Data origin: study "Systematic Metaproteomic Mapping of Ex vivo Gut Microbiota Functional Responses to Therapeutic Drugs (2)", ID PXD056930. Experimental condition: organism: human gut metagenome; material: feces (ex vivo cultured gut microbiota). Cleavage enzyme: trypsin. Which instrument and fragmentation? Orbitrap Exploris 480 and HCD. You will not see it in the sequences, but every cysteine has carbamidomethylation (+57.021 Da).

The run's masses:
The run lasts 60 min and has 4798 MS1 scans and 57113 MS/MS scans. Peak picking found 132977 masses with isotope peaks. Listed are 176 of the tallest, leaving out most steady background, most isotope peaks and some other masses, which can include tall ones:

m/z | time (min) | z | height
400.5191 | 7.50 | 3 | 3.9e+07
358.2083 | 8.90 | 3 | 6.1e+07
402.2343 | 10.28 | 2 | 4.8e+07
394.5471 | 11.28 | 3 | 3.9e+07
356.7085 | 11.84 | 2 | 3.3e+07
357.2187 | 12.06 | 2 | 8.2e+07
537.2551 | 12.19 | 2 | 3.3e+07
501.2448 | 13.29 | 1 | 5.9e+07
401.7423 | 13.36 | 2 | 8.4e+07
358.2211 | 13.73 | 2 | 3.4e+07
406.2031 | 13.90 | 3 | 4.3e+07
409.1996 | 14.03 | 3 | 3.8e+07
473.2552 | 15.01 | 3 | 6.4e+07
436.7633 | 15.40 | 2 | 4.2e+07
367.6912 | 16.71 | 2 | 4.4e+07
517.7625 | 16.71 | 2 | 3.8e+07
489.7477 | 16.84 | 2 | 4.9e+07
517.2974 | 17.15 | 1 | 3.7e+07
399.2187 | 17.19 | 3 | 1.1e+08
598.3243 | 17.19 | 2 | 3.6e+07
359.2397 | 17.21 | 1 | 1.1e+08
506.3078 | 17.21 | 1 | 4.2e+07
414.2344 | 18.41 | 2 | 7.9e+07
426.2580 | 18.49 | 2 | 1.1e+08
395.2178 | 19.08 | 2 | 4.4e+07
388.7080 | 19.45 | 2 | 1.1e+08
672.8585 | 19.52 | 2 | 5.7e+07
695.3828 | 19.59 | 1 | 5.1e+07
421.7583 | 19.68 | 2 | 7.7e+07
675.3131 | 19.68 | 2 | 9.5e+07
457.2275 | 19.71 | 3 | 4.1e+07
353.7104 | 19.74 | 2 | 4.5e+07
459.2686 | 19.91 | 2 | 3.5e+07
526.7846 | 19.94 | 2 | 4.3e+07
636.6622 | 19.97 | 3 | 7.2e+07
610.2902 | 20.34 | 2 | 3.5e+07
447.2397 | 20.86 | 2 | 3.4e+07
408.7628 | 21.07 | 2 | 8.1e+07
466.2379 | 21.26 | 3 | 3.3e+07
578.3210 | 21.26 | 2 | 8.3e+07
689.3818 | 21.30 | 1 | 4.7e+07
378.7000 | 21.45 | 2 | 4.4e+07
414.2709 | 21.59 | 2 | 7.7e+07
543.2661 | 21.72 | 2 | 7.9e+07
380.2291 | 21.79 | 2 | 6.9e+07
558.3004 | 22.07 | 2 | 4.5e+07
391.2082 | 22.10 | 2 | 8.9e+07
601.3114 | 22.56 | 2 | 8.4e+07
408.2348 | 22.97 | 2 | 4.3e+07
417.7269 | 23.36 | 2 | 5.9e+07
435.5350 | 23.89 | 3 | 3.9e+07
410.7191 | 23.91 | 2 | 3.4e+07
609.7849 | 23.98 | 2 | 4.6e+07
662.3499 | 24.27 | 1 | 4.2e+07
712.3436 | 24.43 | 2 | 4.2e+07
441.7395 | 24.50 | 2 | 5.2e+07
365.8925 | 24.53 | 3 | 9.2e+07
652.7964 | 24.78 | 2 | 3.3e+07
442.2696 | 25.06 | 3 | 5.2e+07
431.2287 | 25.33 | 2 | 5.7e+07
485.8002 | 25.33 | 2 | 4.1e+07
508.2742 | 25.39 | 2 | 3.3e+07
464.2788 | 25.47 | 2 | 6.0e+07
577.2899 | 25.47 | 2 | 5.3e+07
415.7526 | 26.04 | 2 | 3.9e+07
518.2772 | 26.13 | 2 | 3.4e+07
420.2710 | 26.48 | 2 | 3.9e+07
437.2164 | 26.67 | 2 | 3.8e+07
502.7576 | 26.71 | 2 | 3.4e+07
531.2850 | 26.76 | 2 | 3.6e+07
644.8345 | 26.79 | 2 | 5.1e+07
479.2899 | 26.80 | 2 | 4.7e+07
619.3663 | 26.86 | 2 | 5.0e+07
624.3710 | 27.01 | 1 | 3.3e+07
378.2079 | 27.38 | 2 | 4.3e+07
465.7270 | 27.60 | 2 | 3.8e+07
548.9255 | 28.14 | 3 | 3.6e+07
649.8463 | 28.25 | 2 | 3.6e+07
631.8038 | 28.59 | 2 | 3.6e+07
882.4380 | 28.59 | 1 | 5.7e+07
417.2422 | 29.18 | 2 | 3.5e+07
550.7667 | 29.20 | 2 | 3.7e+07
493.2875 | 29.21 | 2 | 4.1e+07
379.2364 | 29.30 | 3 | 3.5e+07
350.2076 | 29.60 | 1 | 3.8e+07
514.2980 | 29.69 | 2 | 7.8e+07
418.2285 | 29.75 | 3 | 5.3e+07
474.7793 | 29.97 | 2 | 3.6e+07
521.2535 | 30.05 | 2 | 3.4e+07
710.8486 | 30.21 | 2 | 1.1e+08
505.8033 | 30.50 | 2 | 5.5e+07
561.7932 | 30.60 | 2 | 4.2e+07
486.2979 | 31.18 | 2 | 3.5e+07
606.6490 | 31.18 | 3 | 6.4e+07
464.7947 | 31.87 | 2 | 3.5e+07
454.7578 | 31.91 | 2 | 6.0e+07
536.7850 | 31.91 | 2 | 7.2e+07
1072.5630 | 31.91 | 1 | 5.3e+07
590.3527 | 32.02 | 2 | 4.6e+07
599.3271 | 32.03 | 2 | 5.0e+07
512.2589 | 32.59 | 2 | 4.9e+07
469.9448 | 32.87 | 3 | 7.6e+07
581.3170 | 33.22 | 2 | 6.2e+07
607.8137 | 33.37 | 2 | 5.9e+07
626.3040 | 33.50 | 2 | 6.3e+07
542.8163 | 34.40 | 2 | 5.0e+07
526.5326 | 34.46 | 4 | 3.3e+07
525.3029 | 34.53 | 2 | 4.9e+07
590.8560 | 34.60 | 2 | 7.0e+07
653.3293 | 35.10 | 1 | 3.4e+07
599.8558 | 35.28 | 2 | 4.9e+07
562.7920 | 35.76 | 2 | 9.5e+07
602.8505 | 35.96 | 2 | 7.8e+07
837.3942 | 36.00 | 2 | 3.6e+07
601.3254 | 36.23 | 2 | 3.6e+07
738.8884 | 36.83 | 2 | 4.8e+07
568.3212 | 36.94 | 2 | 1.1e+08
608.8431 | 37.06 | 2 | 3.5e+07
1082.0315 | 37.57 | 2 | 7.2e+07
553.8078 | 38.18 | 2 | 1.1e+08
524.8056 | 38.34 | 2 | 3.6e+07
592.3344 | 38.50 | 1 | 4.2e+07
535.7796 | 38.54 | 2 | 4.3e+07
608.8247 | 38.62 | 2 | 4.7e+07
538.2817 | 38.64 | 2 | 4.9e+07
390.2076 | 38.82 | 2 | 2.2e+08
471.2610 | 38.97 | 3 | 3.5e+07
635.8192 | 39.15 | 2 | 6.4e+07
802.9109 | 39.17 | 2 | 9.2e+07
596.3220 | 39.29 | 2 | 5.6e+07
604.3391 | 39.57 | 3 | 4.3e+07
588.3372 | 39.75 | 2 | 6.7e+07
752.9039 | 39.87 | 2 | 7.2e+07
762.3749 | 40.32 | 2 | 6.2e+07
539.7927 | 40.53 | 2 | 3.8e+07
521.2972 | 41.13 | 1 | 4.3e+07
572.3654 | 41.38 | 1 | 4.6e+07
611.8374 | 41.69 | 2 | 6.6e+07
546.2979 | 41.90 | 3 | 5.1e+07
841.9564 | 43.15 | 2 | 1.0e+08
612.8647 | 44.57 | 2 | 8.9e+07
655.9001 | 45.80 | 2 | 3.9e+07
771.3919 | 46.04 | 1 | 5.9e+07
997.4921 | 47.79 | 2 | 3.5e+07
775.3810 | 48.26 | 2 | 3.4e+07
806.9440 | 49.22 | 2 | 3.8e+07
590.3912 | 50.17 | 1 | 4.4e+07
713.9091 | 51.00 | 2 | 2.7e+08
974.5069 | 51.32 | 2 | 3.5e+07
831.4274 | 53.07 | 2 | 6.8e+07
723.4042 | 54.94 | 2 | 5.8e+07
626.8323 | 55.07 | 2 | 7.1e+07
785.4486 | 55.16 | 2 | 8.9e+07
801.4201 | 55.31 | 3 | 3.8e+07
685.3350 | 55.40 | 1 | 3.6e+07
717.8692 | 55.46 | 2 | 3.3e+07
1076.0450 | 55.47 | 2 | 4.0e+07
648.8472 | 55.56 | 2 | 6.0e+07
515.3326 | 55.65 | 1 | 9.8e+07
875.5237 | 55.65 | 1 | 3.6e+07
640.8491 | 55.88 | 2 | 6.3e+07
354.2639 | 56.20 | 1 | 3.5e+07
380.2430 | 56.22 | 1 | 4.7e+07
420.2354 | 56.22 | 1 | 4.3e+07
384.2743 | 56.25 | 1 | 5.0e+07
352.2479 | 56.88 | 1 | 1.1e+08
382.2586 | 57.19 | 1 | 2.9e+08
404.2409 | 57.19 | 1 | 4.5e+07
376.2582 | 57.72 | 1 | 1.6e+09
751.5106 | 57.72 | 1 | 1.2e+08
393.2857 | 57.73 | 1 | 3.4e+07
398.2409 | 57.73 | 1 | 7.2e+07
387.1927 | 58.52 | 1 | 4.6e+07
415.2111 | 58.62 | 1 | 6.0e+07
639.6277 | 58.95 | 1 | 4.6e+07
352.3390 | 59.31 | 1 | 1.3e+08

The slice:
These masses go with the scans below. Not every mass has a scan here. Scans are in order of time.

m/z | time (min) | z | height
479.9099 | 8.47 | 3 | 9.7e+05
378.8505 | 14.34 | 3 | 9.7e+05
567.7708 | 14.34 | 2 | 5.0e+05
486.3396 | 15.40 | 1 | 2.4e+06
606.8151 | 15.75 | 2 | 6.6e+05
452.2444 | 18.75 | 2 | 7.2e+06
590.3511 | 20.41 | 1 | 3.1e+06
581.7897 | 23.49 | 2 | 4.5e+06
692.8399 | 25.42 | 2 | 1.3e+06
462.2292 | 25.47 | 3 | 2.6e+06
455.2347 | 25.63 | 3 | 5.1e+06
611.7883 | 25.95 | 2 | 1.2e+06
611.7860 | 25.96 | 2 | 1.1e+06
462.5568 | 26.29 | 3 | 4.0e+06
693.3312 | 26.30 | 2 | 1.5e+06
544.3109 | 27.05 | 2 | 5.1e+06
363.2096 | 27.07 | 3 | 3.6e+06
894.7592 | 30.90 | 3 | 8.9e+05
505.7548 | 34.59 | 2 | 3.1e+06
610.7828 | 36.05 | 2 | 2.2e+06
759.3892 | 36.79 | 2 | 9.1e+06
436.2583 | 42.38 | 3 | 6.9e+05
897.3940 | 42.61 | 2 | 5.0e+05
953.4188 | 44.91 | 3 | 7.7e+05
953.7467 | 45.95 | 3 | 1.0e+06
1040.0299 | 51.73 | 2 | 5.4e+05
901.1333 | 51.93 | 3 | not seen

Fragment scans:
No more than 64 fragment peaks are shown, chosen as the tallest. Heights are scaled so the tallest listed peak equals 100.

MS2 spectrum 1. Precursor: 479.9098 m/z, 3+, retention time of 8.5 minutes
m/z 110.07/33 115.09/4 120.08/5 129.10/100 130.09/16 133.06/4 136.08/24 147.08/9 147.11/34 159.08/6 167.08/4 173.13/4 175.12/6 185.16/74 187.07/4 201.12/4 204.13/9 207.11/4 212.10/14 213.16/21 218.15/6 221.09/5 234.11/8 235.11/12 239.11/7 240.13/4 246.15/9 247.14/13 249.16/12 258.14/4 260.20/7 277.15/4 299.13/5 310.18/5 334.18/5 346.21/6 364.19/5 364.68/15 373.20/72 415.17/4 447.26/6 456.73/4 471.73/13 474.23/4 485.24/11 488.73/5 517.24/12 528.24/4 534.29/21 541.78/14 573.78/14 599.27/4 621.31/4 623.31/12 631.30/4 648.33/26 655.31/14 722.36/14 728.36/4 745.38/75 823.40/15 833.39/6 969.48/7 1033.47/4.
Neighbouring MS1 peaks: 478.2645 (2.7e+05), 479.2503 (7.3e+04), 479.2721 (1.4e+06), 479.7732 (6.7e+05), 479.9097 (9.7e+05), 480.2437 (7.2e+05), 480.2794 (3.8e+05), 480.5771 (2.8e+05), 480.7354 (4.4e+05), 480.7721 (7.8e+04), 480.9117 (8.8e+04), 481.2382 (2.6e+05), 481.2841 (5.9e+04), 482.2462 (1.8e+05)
Hits: {"KYLGPARDNM(ox)EK": "99%"}
What each peak is: 129.10 y1-H2O; 130.09 y1-NH3; 136.08 Y immonium; 147.11 y1; 258.14 y2-H2O; 456.73 y8-CH4SO++; 474.23 precursor-NH3+++; 485.24 y9-CH4SO++; 488.73 y8++; 517.24 y9++; 541.78 y10-CH4SO++; 573.78 y10++; 623.31 y11-CH4SO++; 655.31 y11++; 969.48 y9-CH4SO; 1033.47 y9

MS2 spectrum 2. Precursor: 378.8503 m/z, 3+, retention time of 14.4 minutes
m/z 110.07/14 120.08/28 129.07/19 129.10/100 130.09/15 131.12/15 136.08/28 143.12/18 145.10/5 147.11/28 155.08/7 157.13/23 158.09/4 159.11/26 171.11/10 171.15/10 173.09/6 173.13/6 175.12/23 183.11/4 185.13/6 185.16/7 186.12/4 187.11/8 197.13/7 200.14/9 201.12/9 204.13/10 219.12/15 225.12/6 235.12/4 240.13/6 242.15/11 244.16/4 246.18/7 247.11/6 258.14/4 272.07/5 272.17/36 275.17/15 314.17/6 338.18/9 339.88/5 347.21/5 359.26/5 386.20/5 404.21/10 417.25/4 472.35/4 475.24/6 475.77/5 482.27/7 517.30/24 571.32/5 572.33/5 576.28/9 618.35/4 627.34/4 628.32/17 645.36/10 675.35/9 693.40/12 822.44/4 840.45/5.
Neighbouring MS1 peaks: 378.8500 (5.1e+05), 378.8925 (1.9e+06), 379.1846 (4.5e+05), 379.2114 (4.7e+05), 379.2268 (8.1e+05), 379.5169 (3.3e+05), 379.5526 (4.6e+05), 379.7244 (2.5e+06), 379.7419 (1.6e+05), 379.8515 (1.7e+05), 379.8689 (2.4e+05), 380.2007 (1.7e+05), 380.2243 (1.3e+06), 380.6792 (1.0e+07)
Hits: {"ECAVVTHYR": "90%"}
What each peak is: 110.07 H immonium; 136.08 Y immonium; 158.09 y1-NH3; 175.12 y1; 272.07 b2-H2O; 338.18 y2; 475.24 y3; 576.28 y4; 675.35 y5

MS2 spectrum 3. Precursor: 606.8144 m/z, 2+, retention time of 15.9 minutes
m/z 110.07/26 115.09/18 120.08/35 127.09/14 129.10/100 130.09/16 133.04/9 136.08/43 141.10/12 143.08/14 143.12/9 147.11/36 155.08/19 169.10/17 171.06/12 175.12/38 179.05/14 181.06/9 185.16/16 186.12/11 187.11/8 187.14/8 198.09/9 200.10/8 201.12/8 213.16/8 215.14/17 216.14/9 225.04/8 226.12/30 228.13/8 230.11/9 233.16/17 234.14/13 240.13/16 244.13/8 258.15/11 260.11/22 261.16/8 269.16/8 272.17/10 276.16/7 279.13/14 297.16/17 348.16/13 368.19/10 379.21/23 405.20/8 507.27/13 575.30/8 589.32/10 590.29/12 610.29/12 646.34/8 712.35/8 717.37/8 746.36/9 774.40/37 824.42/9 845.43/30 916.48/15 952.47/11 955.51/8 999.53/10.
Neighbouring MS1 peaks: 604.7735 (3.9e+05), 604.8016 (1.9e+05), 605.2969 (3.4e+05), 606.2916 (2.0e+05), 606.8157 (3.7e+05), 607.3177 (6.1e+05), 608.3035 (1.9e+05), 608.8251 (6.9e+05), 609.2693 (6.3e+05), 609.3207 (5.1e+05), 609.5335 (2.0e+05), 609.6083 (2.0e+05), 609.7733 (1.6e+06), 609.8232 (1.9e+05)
Hits: {"AAGPAAGAAAVEEK": "99%"}
What each peak is: 115.09 a2; 129.10 y1-H2O; 130.09 y1-NH3; 143.08 b2; 147.11 y1; 200.10 b3; 226.12 internal AGP; 240.13 internal PAA; 258.15 y2-H2O; 269.16 a4; 276.16 y2; 297.16 b4; 368.19 b5; 405.20 y3; 507.27 y11++; 575.30 y5; 646.34 y6; 717.37 y7; 774.40 y8; 845.43 y9; 916.48 y10

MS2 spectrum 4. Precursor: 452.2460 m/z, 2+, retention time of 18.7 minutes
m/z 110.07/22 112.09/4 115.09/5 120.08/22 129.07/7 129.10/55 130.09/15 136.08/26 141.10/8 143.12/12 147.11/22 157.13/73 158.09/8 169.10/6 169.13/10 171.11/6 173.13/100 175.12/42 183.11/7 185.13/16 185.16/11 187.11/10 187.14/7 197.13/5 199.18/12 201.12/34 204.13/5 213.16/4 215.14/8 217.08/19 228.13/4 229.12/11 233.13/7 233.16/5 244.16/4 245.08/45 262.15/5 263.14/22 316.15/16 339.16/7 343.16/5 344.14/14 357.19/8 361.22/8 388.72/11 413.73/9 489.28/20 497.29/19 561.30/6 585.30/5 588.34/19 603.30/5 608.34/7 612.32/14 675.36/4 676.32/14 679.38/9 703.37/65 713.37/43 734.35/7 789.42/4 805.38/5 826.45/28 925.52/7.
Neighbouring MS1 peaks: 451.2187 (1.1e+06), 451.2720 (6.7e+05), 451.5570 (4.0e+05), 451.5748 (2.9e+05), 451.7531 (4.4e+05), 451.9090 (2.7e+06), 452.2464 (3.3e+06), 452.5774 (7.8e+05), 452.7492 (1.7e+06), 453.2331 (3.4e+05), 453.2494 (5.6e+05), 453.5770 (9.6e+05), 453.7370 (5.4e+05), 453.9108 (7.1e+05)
Hits: {"SLDVQVSR": "95%"}
What each peak is: 112.09 R-NH3 immonium; 158.09 y1-NH3; 173.13 a2; 175.12 y1; 183.11 b2-H2O; 201.12 b2; 262.15 y2; 316.15 b3; 343.16 internal DVQ; 361.22 y3; 489.28 y4; 588.34 y5; 703.37 y6

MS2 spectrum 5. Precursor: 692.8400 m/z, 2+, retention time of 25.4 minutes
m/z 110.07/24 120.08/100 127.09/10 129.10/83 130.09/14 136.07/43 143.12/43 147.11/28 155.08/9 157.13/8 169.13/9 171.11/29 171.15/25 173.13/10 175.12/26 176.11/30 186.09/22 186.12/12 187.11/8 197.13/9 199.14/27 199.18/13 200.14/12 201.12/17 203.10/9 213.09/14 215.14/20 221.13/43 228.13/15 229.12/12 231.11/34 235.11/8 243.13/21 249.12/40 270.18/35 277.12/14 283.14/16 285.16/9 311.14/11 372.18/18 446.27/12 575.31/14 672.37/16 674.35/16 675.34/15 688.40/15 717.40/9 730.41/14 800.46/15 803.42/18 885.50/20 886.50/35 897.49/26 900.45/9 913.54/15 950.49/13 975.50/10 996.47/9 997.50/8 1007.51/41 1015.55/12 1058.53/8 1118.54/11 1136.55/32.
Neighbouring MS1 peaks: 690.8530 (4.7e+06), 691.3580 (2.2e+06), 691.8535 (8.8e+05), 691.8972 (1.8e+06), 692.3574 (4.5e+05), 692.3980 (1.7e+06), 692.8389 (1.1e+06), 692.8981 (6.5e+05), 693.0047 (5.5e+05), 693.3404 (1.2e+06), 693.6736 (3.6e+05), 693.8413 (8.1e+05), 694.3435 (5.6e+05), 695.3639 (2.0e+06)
Hits: {"FTEGFDIENGKK": "99%"}
What each peak is: 120.08 F immonium; 129.10 y1-H2O; 130.09 y1-NH3; 147.11 y1; 221.13 a2; 231.11 b2-H2O; 249.12 b2; 446.27 y4; 575.31 y5; 688.40 y6; 803.42 y7; 950.49 y8; 1007.51 y9; 1118.54 y10-H2O; 1136.55 y10

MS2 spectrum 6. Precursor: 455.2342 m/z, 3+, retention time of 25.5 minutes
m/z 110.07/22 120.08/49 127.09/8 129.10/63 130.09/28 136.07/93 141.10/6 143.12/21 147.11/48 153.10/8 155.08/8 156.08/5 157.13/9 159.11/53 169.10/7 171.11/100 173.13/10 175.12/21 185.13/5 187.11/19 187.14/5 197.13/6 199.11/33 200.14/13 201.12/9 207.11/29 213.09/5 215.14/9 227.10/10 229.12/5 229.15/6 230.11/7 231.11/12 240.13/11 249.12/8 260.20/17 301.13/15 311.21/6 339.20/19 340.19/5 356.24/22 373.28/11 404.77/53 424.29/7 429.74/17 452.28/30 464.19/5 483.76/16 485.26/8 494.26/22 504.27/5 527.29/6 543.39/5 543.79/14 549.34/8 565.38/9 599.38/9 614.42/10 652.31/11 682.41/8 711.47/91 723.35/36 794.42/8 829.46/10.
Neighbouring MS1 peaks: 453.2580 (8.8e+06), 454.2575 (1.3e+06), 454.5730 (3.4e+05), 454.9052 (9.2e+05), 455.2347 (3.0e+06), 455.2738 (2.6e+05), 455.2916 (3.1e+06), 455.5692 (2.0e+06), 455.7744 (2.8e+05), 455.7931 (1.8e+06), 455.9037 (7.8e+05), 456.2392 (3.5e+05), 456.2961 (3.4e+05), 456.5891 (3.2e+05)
Hits: {"AYYHETPEILK": "99%"}
What each peak is: 110.07 H immonium; 129.10 y1-H2O; 130.09 y1-NH3; 136.07 Y immonium; 147.11 y1; 187.14 y3++; 207.11 a2; 260.20 y2; 340.19 internal PEI; 373.28 y3; 464.19 internal YYH; 483.76 y8++; 599.38 y5; 682.41 y6-H2O; 829.46 y7

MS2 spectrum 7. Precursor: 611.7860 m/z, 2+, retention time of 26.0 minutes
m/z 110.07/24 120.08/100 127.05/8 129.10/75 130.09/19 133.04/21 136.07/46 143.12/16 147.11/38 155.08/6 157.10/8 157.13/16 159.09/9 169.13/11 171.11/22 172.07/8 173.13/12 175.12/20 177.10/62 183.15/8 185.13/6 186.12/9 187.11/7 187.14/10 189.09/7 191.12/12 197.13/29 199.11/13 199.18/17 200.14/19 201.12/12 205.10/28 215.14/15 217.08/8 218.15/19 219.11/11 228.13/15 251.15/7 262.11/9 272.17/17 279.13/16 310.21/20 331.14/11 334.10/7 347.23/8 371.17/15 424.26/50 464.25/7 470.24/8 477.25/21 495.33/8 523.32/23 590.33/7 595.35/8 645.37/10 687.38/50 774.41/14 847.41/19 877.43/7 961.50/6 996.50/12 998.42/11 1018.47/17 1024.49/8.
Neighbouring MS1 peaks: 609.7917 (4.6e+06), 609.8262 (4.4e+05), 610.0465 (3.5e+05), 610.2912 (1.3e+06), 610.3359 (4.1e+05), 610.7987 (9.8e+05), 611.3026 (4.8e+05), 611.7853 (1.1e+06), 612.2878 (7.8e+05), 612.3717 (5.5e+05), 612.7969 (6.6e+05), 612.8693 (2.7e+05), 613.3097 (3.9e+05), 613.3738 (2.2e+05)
Hits: {"GFGNCPICVAK": "99%"}
What each peak is: 120.08 F immonium; 129.10 y1-H2O; 130.09 y1-NH3; 133.04 C(cam) immonium; 147.11 y1; 177.10 a2; 200.14 y2-H2O; 201.12 y2-NH3; 205.10 b2; 218.15 y2; 262.11 b3; 371.17 internal CPI; 470.24 internal PICV; 477.25 y4; 590.33 y5; 687.38 y6; 847.41 y7; 1018.47 y9

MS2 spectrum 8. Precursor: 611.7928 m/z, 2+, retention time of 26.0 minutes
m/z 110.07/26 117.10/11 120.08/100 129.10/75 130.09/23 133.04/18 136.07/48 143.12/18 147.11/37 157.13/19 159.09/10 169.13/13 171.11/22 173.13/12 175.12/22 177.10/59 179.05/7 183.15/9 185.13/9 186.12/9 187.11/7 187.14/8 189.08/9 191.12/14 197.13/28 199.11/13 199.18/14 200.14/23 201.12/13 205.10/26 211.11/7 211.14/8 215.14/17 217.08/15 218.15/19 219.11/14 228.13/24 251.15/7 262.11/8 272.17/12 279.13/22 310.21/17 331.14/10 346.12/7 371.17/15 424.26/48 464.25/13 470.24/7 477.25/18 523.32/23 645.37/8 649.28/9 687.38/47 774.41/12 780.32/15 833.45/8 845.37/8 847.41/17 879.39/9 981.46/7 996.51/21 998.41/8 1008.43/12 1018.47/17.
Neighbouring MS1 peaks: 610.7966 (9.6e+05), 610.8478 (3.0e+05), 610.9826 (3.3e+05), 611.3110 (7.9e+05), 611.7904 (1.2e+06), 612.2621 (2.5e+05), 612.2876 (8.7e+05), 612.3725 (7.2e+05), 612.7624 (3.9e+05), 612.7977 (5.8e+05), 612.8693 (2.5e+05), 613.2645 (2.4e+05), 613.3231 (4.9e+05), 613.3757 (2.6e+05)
Same precursor as scan 7 and at about the same time. Shared peaks include that scan's b2, b3, y1, y2, y4, y6, y7 and y9.
Hits: {"GFGNCPICVAK": "99%"}
What each peak is: 120.08 F immonium; 129.10 y1-H2O; 130.09 y1-NH3; 133.04 C(cam) immonium; 147.11 y1; 177.10 a2; 200.14 y2-H2O; 201.12 y2-NH3; 205.10 b2; 218.15 y2; 262.11 b3; 371.17 internal CPI; 477.25 y4; 687.38 y6; 847.41 y7; 1018.47 y9

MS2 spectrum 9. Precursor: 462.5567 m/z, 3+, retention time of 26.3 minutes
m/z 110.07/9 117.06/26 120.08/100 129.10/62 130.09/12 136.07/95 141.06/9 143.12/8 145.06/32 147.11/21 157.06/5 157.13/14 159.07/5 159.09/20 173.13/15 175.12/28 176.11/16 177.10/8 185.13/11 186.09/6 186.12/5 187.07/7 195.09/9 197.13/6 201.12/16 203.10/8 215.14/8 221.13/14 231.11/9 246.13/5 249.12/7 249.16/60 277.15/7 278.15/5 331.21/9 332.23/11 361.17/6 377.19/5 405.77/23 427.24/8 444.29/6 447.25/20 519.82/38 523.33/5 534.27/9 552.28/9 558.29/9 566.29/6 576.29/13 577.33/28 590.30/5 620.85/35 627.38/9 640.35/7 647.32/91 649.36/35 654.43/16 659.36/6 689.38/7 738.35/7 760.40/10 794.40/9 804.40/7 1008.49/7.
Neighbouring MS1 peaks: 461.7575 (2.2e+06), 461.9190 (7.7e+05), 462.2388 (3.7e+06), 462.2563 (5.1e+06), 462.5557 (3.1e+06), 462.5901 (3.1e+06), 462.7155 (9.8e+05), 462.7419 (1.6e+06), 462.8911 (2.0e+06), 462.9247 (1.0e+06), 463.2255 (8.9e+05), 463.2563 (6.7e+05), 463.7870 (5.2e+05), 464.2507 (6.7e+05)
Against scan 5, this peptide measures about 0.98 Da heavier. Recurring here: scan 5's b2 and y1. Shifted by that mass: scan 5's y4 to 447.25, y5 to 576.29, y6 to 689.38, y7 to 804.40, y9 to 1008.49.
Hits: {"FTEGFDIEN(deam)GKK": "98%"}
What each peak is: 120.08 F immonium; 129.10 y1-H2O; 130.09 y1-NH3; 147.11 y1; 221.13 a2; 231.11 b2-H2O; 249.12 b2; 332.23 y3; 447.25 y4; 558.29 y5-H2O; 576.29 y5; 689.38 y6; 804.40 y7; 1008.49 y9

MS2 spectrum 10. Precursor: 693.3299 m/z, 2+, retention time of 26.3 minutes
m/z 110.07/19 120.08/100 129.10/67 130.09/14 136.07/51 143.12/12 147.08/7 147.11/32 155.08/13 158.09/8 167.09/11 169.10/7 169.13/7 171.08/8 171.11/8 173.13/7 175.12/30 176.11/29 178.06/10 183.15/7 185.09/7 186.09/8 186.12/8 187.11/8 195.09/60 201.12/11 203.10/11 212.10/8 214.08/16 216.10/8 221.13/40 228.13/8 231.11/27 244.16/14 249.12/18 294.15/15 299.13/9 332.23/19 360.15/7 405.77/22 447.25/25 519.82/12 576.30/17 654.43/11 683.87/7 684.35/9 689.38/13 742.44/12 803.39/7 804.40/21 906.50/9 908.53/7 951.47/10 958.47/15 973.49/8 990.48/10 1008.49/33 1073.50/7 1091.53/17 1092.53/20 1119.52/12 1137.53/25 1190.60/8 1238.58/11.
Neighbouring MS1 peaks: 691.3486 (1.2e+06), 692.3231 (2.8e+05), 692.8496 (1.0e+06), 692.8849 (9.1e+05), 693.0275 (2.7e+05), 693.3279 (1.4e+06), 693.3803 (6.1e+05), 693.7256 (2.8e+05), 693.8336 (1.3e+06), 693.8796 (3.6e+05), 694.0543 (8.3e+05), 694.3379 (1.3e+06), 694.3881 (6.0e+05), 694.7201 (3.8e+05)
The same neutral mass as scan 9, in a different charge state and at about the same time. Recurring here: scan 9's b2, y1, y3, y4, y5, y6, y7 and y9.
Hits: {"FTEGFDIEN(deam)GKK": "99%"}
What each peak is: 120.08 F immonium; 129.10 y1-H2O; 130.09 y1-NH3; 147.11 y1; 221.13 a2; 231.11 b2-H2O; 249.12 b2; 332.23 y3; 360.15 b3-H2O; 447.25 y4; 576.30 y5; 689.38 y6; 804.40 y7; 951.47 y8; 990.48 y9-H2O; 1008.49 y9; 1119.52 y10-H2O; 1137.53 y10; 1238.58 y11

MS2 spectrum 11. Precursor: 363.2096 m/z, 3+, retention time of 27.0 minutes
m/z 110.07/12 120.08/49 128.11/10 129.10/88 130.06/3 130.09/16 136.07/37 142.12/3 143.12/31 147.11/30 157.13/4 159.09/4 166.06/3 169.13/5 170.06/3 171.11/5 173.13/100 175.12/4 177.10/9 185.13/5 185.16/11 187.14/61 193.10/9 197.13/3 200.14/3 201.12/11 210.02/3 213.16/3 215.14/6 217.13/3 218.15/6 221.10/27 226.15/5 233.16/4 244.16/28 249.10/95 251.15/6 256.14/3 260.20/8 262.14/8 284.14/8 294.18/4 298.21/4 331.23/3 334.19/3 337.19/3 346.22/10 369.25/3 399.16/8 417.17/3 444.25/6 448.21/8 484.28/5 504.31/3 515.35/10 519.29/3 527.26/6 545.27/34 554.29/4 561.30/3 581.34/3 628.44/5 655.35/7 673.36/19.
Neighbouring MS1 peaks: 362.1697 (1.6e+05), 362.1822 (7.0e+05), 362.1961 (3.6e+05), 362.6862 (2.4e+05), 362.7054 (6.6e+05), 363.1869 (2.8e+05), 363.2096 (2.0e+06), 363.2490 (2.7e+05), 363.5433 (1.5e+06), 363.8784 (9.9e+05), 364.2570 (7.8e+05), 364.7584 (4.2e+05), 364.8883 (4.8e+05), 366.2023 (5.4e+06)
Hits: {"SITIKPWDK": "99%"}
What each peak is: 129.10 y1-H2O; 130.09 y1-NH3; 147.11 y1; 159.09 W immonium; 173.13 a2; 201.12 b2; 262.14 y2; 337.19 y5++; 399.16 internal PWD; 444.25 y7++; 448.21 y3; 527.26 y4-H2O; 545.27 y4; 655.35 y5-H2O; 673.36 y5

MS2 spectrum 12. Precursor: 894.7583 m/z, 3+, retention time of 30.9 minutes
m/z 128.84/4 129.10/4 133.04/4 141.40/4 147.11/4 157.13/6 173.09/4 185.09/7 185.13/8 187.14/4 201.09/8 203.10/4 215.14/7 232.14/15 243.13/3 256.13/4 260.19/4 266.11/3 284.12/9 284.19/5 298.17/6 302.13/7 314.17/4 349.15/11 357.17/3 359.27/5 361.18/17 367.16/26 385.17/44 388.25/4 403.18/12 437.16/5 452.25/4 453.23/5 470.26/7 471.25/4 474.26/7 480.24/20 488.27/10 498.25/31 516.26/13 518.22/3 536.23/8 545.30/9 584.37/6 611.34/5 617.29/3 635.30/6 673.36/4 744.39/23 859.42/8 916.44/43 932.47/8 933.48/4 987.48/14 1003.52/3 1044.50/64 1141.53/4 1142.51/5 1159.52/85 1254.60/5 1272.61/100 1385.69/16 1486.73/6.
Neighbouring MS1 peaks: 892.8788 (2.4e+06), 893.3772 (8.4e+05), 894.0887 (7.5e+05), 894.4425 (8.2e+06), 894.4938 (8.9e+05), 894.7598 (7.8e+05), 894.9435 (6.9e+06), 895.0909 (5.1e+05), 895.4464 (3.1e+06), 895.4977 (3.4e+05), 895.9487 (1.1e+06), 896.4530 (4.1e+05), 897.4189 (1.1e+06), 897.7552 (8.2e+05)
Hits: {"ALVIN(deam)KDECIGCGSCASTCPVGAIK isolated at M+1": "60%", "ALVINKDECIGCGSCASTCPVGAIK isolated at M+2": "30%"}
What each peak is (top candidate): 129.10 y1-H2O; 133.04 C(cam) immonium; 147.11 y1; 157.13 a2; 185.13 b2; 260.19 y2; 284.19 b3; 388.25 y4; 584.37 y6; 744.39 y7; 932.47 y9; 1003.52 y10; 1044.50 b9

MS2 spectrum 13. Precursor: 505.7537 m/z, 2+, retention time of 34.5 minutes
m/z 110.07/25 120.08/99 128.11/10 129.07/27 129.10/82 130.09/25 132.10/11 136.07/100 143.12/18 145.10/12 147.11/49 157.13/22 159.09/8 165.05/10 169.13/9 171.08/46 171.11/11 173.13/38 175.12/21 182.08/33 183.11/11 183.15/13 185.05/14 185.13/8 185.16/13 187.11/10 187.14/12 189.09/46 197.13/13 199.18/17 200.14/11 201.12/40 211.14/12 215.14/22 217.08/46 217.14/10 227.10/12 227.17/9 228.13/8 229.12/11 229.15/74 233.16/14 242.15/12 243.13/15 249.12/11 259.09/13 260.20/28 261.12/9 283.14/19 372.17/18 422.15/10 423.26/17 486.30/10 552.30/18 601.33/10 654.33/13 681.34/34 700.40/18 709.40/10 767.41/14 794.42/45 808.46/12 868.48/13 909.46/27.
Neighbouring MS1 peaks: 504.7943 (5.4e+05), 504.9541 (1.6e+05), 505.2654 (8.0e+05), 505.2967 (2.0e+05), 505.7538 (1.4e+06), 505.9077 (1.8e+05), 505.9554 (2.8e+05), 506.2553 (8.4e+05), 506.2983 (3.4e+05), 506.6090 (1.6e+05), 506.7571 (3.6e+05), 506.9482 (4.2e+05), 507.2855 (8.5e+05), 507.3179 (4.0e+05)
Hits: {"TDLEEYLK": "99%"}
What each peak is: 129.10 y1-H2O; 130.09 y1-NH3; 136.07 Y immonium; 147.11 y1; 189.09 a2; 217.08 b2; 260.20 y2; 372.17 internal LEE; 422.15 internal EEY; 423.26 y3; 552.30 y4; 681.34 y5; 794.42 y6; 909.46 y7

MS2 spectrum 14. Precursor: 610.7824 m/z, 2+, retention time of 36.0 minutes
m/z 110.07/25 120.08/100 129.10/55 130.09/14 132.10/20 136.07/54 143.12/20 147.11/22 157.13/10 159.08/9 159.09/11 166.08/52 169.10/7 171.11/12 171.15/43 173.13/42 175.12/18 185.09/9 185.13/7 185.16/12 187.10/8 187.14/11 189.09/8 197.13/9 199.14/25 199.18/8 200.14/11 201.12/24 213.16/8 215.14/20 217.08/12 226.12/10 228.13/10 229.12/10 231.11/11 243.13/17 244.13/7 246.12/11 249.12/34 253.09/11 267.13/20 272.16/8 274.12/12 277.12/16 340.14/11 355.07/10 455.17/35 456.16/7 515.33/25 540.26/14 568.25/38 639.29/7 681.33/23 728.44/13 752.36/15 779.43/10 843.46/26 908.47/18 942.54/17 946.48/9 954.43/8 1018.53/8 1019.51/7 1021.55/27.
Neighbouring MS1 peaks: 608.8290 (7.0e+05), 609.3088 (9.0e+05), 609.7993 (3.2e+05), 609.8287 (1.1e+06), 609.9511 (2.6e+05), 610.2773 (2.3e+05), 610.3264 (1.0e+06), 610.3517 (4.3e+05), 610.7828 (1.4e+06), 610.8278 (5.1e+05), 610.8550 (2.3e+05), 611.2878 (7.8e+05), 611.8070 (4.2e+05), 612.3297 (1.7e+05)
Hits: {"AMHDIIASDTF": "85%", "AMHDLIASDTF": "15%"}
What each peak is (top candidate): 110.07 H immonium; 120.08 F immonium; 166.08 y1; 249.12 y2-H2O; 267.13 y2; 340.14 b3; 455.17 b4; 540.26 a5; 568.25 b5; 681.33 b6; 752.36 b7; 954.43 b9

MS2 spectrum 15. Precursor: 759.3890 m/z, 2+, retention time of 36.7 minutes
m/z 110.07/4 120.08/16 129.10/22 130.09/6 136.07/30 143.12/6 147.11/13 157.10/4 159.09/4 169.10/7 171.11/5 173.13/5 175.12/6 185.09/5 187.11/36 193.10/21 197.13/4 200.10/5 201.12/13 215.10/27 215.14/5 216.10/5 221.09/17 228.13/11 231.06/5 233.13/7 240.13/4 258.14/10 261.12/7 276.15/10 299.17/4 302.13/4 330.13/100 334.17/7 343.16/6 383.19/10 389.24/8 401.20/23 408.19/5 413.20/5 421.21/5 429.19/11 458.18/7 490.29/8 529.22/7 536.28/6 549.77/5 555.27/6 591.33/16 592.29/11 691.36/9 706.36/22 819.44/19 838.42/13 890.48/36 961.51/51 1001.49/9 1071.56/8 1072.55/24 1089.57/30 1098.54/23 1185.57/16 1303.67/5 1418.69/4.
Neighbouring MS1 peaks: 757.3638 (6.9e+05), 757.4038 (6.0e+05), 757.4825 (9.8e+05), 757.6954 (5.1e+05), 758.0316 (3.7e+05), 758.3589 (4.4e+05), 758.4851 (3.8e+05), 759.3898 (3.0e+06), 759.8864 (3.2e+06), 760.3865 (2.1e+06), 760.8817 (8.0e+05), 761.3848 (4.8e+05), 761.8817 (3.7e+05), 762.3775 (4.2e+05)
Hits: {"VDDVQAAIDTTIEK": "99%"}
What each peak is: 129.10 y1-H2O; 130.09 y1-NH3; 147.11 y1; 187.11 a2; 197.13 internal TI-H2O; 200.10 internal QA; 215.10 b2; 215.14 internal TI; 228.13 internal VQ; 231.06 internal DD; 258.14 y2-H2O; 276.15 y2; 299.17 internal VQA; 302.13 a3; 330.13 b3; 343.16 internal DVQ; 389.24 y3; 401.20 a4; 429.19 b4; 490.29 y4; 536.28 y10-H2O++; 591.33 y5; 706.36 y6; 819.44 y7; 890.48 y8; 961.51 y9; 1071.56 y10-H2O; 1072.55 y10-NH3; 1089.57 y10; 1303.67 y12; 1418.69 y13

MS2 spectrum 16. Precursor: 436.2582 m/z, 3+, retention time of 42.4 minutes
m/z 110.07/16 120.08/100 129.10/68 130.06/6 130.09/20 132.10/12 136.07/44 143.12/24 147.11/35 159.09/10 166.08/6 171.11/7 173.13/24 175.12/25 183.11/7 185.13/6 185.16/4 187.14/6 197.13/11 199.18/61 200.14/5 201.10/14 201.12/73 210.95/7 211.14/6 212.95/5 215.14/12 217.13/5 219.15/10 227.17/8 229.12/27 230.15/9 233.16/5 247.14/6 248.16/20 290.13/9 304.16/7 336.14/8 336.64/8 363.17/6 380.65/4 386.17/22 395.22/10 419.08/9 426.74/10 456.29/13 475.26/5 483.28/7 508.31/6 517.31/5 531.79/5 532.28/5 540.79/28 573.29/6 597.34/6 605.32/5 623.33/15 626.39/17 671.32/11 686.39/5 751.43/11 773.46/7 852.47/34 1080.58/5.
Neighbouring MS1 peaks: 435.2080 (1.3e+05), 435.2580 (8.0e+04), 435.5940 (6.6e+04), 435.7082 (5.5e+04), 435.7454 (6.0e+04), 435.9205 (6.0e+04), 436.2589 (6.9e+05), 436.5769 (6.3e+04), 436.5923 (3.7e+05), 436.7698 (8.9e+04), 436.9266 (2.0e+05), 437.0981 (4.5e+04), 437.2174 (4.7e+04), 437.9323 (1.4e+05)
Hits: {"LIDITKDIFTK": "99%"}
What each peak is: 120.08 F immonium; 129.10 y1-H2O; 130.09 y1-NH3; 147.11 y1; 187.14 internal IT-CO; 197.13 internal IT-H2O; 199.18 a2; 201.12 internal ID-CO; 215.14 internal IT; 227.17 b2; 229.12 internal ID; 230.15 y2-H2O; 248.16 y2; 395.22 y3; 426.74 y7++; 483.28 y8++; 508.31 y4; 531.79 y9-H2O++; 532.28 y9-NH3++; 540.79 y9++; 597.34 y10++; 605.32 y5-H2O; 623.33 y5; 751.43 y6; 852.47 y7; 1080.58 y9

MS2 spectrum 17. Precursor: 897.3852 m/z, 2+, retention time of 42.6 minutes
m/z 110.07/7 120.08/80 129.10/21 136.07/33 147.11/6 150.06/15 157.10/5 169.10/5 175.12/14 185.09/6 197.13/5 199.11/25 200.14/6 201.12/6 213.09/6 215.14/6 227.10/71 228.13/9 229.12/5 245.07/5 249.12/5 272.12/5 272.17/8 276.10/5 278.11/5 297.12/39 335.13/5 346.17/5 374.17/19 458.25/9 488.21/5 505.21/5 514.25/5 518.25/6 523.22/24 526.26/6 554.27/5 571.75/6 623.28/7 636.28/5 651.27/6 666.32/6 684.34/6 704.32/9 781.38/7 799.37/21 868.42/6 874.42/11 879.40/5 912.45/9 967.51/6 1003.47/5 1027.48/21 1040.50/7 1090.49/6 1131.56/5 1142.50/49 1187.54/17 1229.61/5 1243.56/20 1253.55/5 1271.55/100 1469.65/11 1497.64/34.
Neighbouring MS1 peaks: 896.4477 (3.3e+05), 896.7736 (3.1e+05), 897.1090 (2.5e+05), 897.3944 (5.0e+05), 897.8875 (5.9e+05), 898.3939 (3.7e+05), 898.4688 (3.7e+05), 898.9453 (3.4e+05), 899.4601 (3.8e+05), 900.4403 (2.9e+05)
Hits: {"MGIRPEDIDDEPEFM": "99%"}
What each peak is: 120.08 F immonium; 150.06 y1; 199.11 internal PE-CO; 201.12 internal DI-CO; 227.10 internal PE; 229.12 internal DI; 245.07 internal ED; 297.12 y2; 374.17 internal PEF; 458.25 b4; 505.21 y4-H2O; 514.25 b9++; 523.22 y4; 571.75 b10++; 636.28 b11++; 684.34 b6; 799.37 b7; 912.45 b8; 1027.48 b9; 1142.50 b10; 1243.56 a11; 1271.55 b11; 1469.65 a13; 1497.64 b13

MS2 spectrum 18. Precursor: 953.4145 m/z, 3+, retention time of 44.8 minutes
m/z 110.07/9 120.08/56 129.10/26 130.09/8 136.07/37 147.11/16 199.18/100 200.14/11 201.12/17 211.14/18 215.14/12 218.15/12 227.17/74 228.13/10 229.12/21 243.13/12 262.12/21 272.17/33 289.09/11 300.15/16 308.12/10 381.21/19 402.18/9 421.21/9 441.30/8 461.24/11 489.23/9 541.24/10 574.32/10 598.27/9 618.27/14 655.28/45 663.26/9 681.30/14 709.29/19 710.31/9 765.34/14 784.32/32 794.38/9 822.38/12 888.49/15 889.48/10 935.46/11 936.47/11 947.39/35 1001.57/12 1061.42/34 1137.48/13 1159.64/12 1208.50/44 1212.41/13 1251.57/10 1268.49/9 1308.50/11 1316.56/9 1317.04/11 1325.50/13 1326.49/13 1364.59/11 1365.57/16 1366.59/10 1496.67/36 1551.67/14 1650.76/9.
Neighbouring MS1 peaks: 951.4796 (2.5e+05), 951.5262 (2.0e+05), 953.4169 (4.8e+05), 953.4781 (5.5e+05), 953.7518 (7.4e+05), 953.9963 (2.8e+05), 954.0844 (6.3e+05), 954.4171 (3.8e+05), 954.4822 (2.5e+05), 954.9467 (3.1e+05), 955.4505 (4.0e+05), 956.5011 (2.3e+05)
Hits: {"LLIGDDEHGWDNEGVFNYEGGCYAK": "99%"}
What each peak is: 110.07 H immonium; 120.08 F immonium; 129.10 y1-H2O; 130.09 y1-NH3; 136.07 Y immonium; 147.11 y1; 199.18 a2; 200.14 y2-H2O; 201.12 y2-NH3; 218.15 y2; 227.17 b2; 262.12 internal FN; 381.21 y3; 541.24 y4; 598.27 y5; 655.28 y6; 784.32 y7; 947.39 y8; 1061.42 y9; 1208.50 y10; 1251.57 b11; 1316.56 y23++; 1364.59 y12; 1365.57 b12; 1551.67 b14; 1650.76 b15

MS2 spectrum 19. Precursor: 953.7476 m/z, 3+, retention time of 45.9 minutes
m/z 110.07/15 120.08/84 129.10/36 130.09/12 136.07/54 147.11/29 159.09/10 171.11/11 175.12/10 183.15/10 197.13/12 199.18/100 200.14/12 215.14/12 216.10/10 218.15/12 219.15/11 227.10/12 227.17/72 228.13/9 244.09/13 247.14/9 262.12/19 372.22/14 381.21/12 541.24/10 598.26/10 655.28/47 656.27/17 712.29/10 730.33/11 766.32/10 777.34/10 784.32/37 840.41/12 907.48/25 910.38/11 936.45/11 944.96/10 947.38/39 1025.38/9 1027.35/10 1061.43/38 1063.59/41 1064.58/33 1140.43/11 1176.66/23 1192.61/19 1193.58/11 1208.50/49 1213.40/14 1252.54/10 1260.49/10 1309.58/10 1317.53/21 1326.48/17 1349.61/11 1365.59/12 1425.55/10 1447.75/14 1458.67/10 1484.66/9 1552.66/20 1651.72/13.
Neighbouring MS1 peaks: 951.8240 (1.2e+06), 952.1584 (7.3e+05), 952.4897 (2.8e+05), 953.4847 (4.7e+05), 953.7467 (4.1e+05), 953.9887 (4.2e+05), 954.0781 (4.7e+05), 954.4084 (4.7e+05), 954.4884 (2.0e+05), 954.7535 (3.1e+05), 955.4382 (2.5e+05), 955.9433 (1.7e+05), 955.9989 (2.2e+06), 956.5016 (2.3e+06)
Hits: {"LLIGDDEHGWDN(deam)EGVFNYEGGCYAK": "45%", "LLIGDDEHGWDNEGVFNYEGGCYAK isolated at M+1": "5%"}
What each peak is (top candidate): 110.07 H immonium; 120.08 F immonium; 129.10 y1-H2O; 130.09 y1-NH3; 136.07 Y immonium; 147.11 y1; 159.09 W immonium; 171.11 internal IG; 199.18 a2; 200.14 y2-H2O; 218.15 y2; 219.15 internal VF-CO; 227.17 b2; 244.09 internal EGG; 247.14 internal VF; 262.12 internal FN; 381.21 y3; 541.24 y4; 598.26 y5; 655.28 y6; 766.32 y7-H2O; 784.32 y7; 947.38 y8; 1061.43 y9; 1208.50 y10; 1260.49 y22++; 1552.66 b14; 1651.72 b15

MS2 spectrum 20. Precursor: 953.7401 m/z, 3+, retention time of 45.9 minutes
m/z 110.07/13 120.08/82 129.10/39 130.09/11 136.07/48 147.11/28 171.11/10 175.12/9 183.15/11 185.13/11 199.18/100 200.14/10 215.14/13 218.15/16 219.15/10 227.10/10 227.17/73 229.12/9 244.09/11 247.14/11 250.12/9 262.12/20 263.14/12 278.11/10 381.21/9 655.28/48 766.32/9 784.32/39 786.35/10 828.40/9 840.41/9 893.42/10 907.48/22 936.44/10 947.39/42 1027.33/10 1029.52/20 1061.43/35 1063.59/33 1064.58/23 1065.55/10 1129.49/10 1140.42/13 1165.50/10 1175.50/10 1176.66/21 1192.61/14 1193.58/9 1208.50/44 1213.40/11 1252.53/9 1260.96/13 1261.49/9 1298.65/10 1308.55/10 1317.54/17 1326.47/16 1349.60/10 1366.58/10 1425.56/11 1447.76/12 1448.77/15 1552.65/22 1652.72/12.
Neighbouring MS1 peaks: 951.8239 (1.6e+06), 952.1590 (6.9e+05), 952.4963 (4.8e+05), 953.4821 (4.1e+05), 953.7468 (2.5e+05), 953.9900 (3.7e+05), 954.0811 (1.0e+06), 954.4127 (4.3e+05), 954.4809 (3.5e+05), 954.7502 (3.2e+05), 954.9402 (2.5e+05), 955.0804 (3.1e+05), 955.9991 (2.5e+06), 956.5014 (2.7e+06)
Against scan 18, this peptide measures about 0.98 Da heavier. The peaks in common include scan 18's y1, y2, y3, y6, y7, y8, y9 and y10. Shifted by that mass: scan 18's b14 to 1552.65.
Hits: {"LLIGDDEHGWDN(deam)EGVFNYEGGCYAK": "70%"}
What each peak is: 110.07 H immonium; 120.08 F immonium; 129.10 y1-H2O; 130.09 y1-NH3; 136.07 Y immonium; 147.11 y1; 171.11 internal IG; 199.18 a2; 200.14 y2-H2O; 218.15 y2; 219.15 internal VF-CO; 227.17 b2; 244.09 internal EGG; 247.14 internal VF; 250.12 internal NY-CO; 262.12 internal FN; 278.11 internal NY; 381.21 y3; 655.28 y6; 784.32 y7; 893.42 b8; 947.39 y8; 1061.43 y9; 1208.50 y10; 1366.58 b12; 1552.65 b14

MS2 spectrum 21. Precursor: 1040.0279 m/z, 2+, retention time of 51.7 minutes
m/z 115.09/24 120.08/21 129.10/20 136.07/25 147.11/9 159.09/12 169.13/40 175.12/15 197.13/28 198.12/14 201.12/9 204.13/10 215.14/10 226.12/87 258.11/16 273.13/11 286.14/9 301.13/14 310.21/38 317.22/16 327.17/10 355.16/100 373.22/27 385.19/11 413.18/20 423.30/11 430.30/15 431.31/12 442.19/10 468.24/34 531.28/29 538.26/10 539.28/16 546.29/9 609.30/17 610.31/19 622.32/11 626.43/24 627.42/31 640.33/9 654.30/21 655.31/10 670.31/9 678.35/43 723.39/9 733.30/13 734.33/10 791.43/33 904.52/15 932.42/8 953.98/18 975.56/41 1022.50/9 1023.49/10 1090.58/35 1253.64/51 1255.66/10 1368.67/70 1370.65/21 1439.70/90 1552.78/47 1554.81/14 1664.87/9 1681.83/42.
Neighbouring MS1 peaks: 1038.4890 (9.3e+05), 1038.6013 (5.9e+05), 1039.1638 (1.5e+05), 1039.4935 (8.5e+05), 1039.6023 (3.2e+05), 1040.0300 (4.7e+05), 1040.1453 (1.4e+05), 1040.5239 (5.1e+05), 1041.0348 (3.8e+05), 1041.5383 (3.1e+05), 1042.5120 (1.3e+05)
Hits: {"ATPQELADYDAIIFGTPTR": "99%"}
What each peak is: 120.08 F immonium; 136.07 Y immonium; 175.12 y1; 198.12 internal PQ-CO; 226.12 internal PQ; 258.11 internal QE; 327.17 internal TPQ; 355.16 internal PQE; 373.22 y3; 468.24 internal PQEL; 531.28 y5; 539.28 internal PQELA; 622.32 b6-H2O; 640.33 b6; 654.30 internal PQELAD; 678.35 y6; 791.43 y7; 904.52 y8; 953.98 y17++; 975.56 y9; 1090.58 y10; 1253.64 y11; 1368.67 y12; 1439.70 y13; 1552.78 y14; 1681.83 y15

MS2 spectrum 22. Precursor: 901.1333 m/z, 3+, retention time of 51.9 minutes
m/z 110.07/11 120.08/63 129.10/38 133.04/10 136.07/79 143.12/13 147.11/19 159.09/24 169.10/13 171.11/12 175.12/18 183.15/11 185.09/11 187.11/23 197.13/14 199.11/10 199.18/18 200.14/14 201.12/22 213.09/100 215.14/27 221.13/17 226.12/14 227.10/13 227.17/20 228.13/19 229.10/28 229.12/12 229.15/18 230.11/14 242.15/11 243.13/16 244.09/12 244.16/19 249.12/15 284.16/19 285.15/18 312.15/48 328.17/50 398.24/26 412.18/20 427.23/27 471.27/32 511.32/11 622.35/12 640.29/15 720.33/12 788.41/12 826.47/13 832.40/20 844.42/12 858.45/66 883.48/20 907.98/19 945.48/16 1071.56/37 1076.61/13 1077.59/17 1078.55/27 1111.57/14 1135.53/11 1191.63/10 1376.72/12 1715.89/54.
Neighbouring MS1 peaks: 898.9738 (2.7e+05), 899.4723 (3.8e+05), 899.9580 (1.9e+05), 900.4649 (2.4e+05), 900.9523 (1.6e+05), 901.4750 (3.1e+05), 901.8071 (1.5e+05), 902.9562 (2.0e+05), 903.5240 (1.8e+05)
Hits: {"FTPDVPMVVPEINADHIEIIPAQR": "90%"}
What each peak is: 110.07 H immonium; 120.08 F immonium; 175.12 y1; 221.13 a2; 249.12 b2; 312.15 internal PDV; 328.17 b3-H2O; 427.23 internal VPMV; 471.27 y4; 826.47 y7; 858.45 y15++; 907.98 y16++; 1071.56 y19++; 1076.61 y9; 1191.63 y10; 1376.72 y12; 1715.89 y15

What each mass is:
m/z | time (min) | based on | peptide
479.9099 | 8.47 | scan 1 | KYLGPARDNM(ox)EK
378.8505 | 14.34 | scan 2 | ECAVVTHYR
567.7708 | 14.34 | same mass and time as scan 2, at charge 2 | ECAVVTHYR
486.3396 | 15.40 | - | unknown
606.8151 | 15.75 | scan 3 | AAGPAAGAAAVEEK
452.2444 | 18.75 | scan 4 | SLDVQVSR
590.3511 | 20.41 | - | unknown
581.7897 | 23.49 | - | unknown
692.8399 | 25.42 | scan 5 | FTEGFDIENGKK
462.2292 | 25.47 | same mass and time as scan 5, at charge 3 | FTEGFDIENGKK
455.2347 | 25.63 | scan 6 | AYYHETPEILK
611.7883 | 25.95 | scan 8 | GFGNCPICVAK
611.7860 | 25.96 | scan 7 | GFGNCPICVAK
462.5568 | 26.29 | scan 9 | FTEGFDIEN(deam)GKK
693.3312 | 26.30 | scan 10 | FTEGFDIEN(deam)GKK
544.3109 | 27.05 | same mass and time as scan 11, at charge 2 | SITIKPWDK
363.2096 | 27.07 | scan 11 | SITIKPWDK
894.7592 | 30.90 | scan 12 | ALVIN(deam)KDECIGCGSCASTCPVGAIK isolated at M+1 (uncertain)
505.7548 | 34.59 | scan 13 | TDLEEYLK
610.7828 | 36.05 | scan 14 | AMHDIIASDTF
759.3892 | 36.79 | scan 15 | VDDVQAAIDTTIEK
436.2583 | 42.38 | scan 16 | LIDITKDIFTK
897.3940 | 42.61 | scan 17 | MGIRPEDIDDEPEFM
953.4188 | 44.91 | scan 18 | LLIGDDEHGWDNEGVFNYEGGCYAK
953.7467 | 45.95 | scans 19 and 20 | LLIGDDEHGWDN(deam)EGVFNYEGGCYAK (uncertain)
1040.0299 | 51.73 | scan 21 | ATPQELADYDAIIFGTPTR
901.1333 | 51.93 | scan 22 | FTPDVPMVVPEINADHIEIIPAQR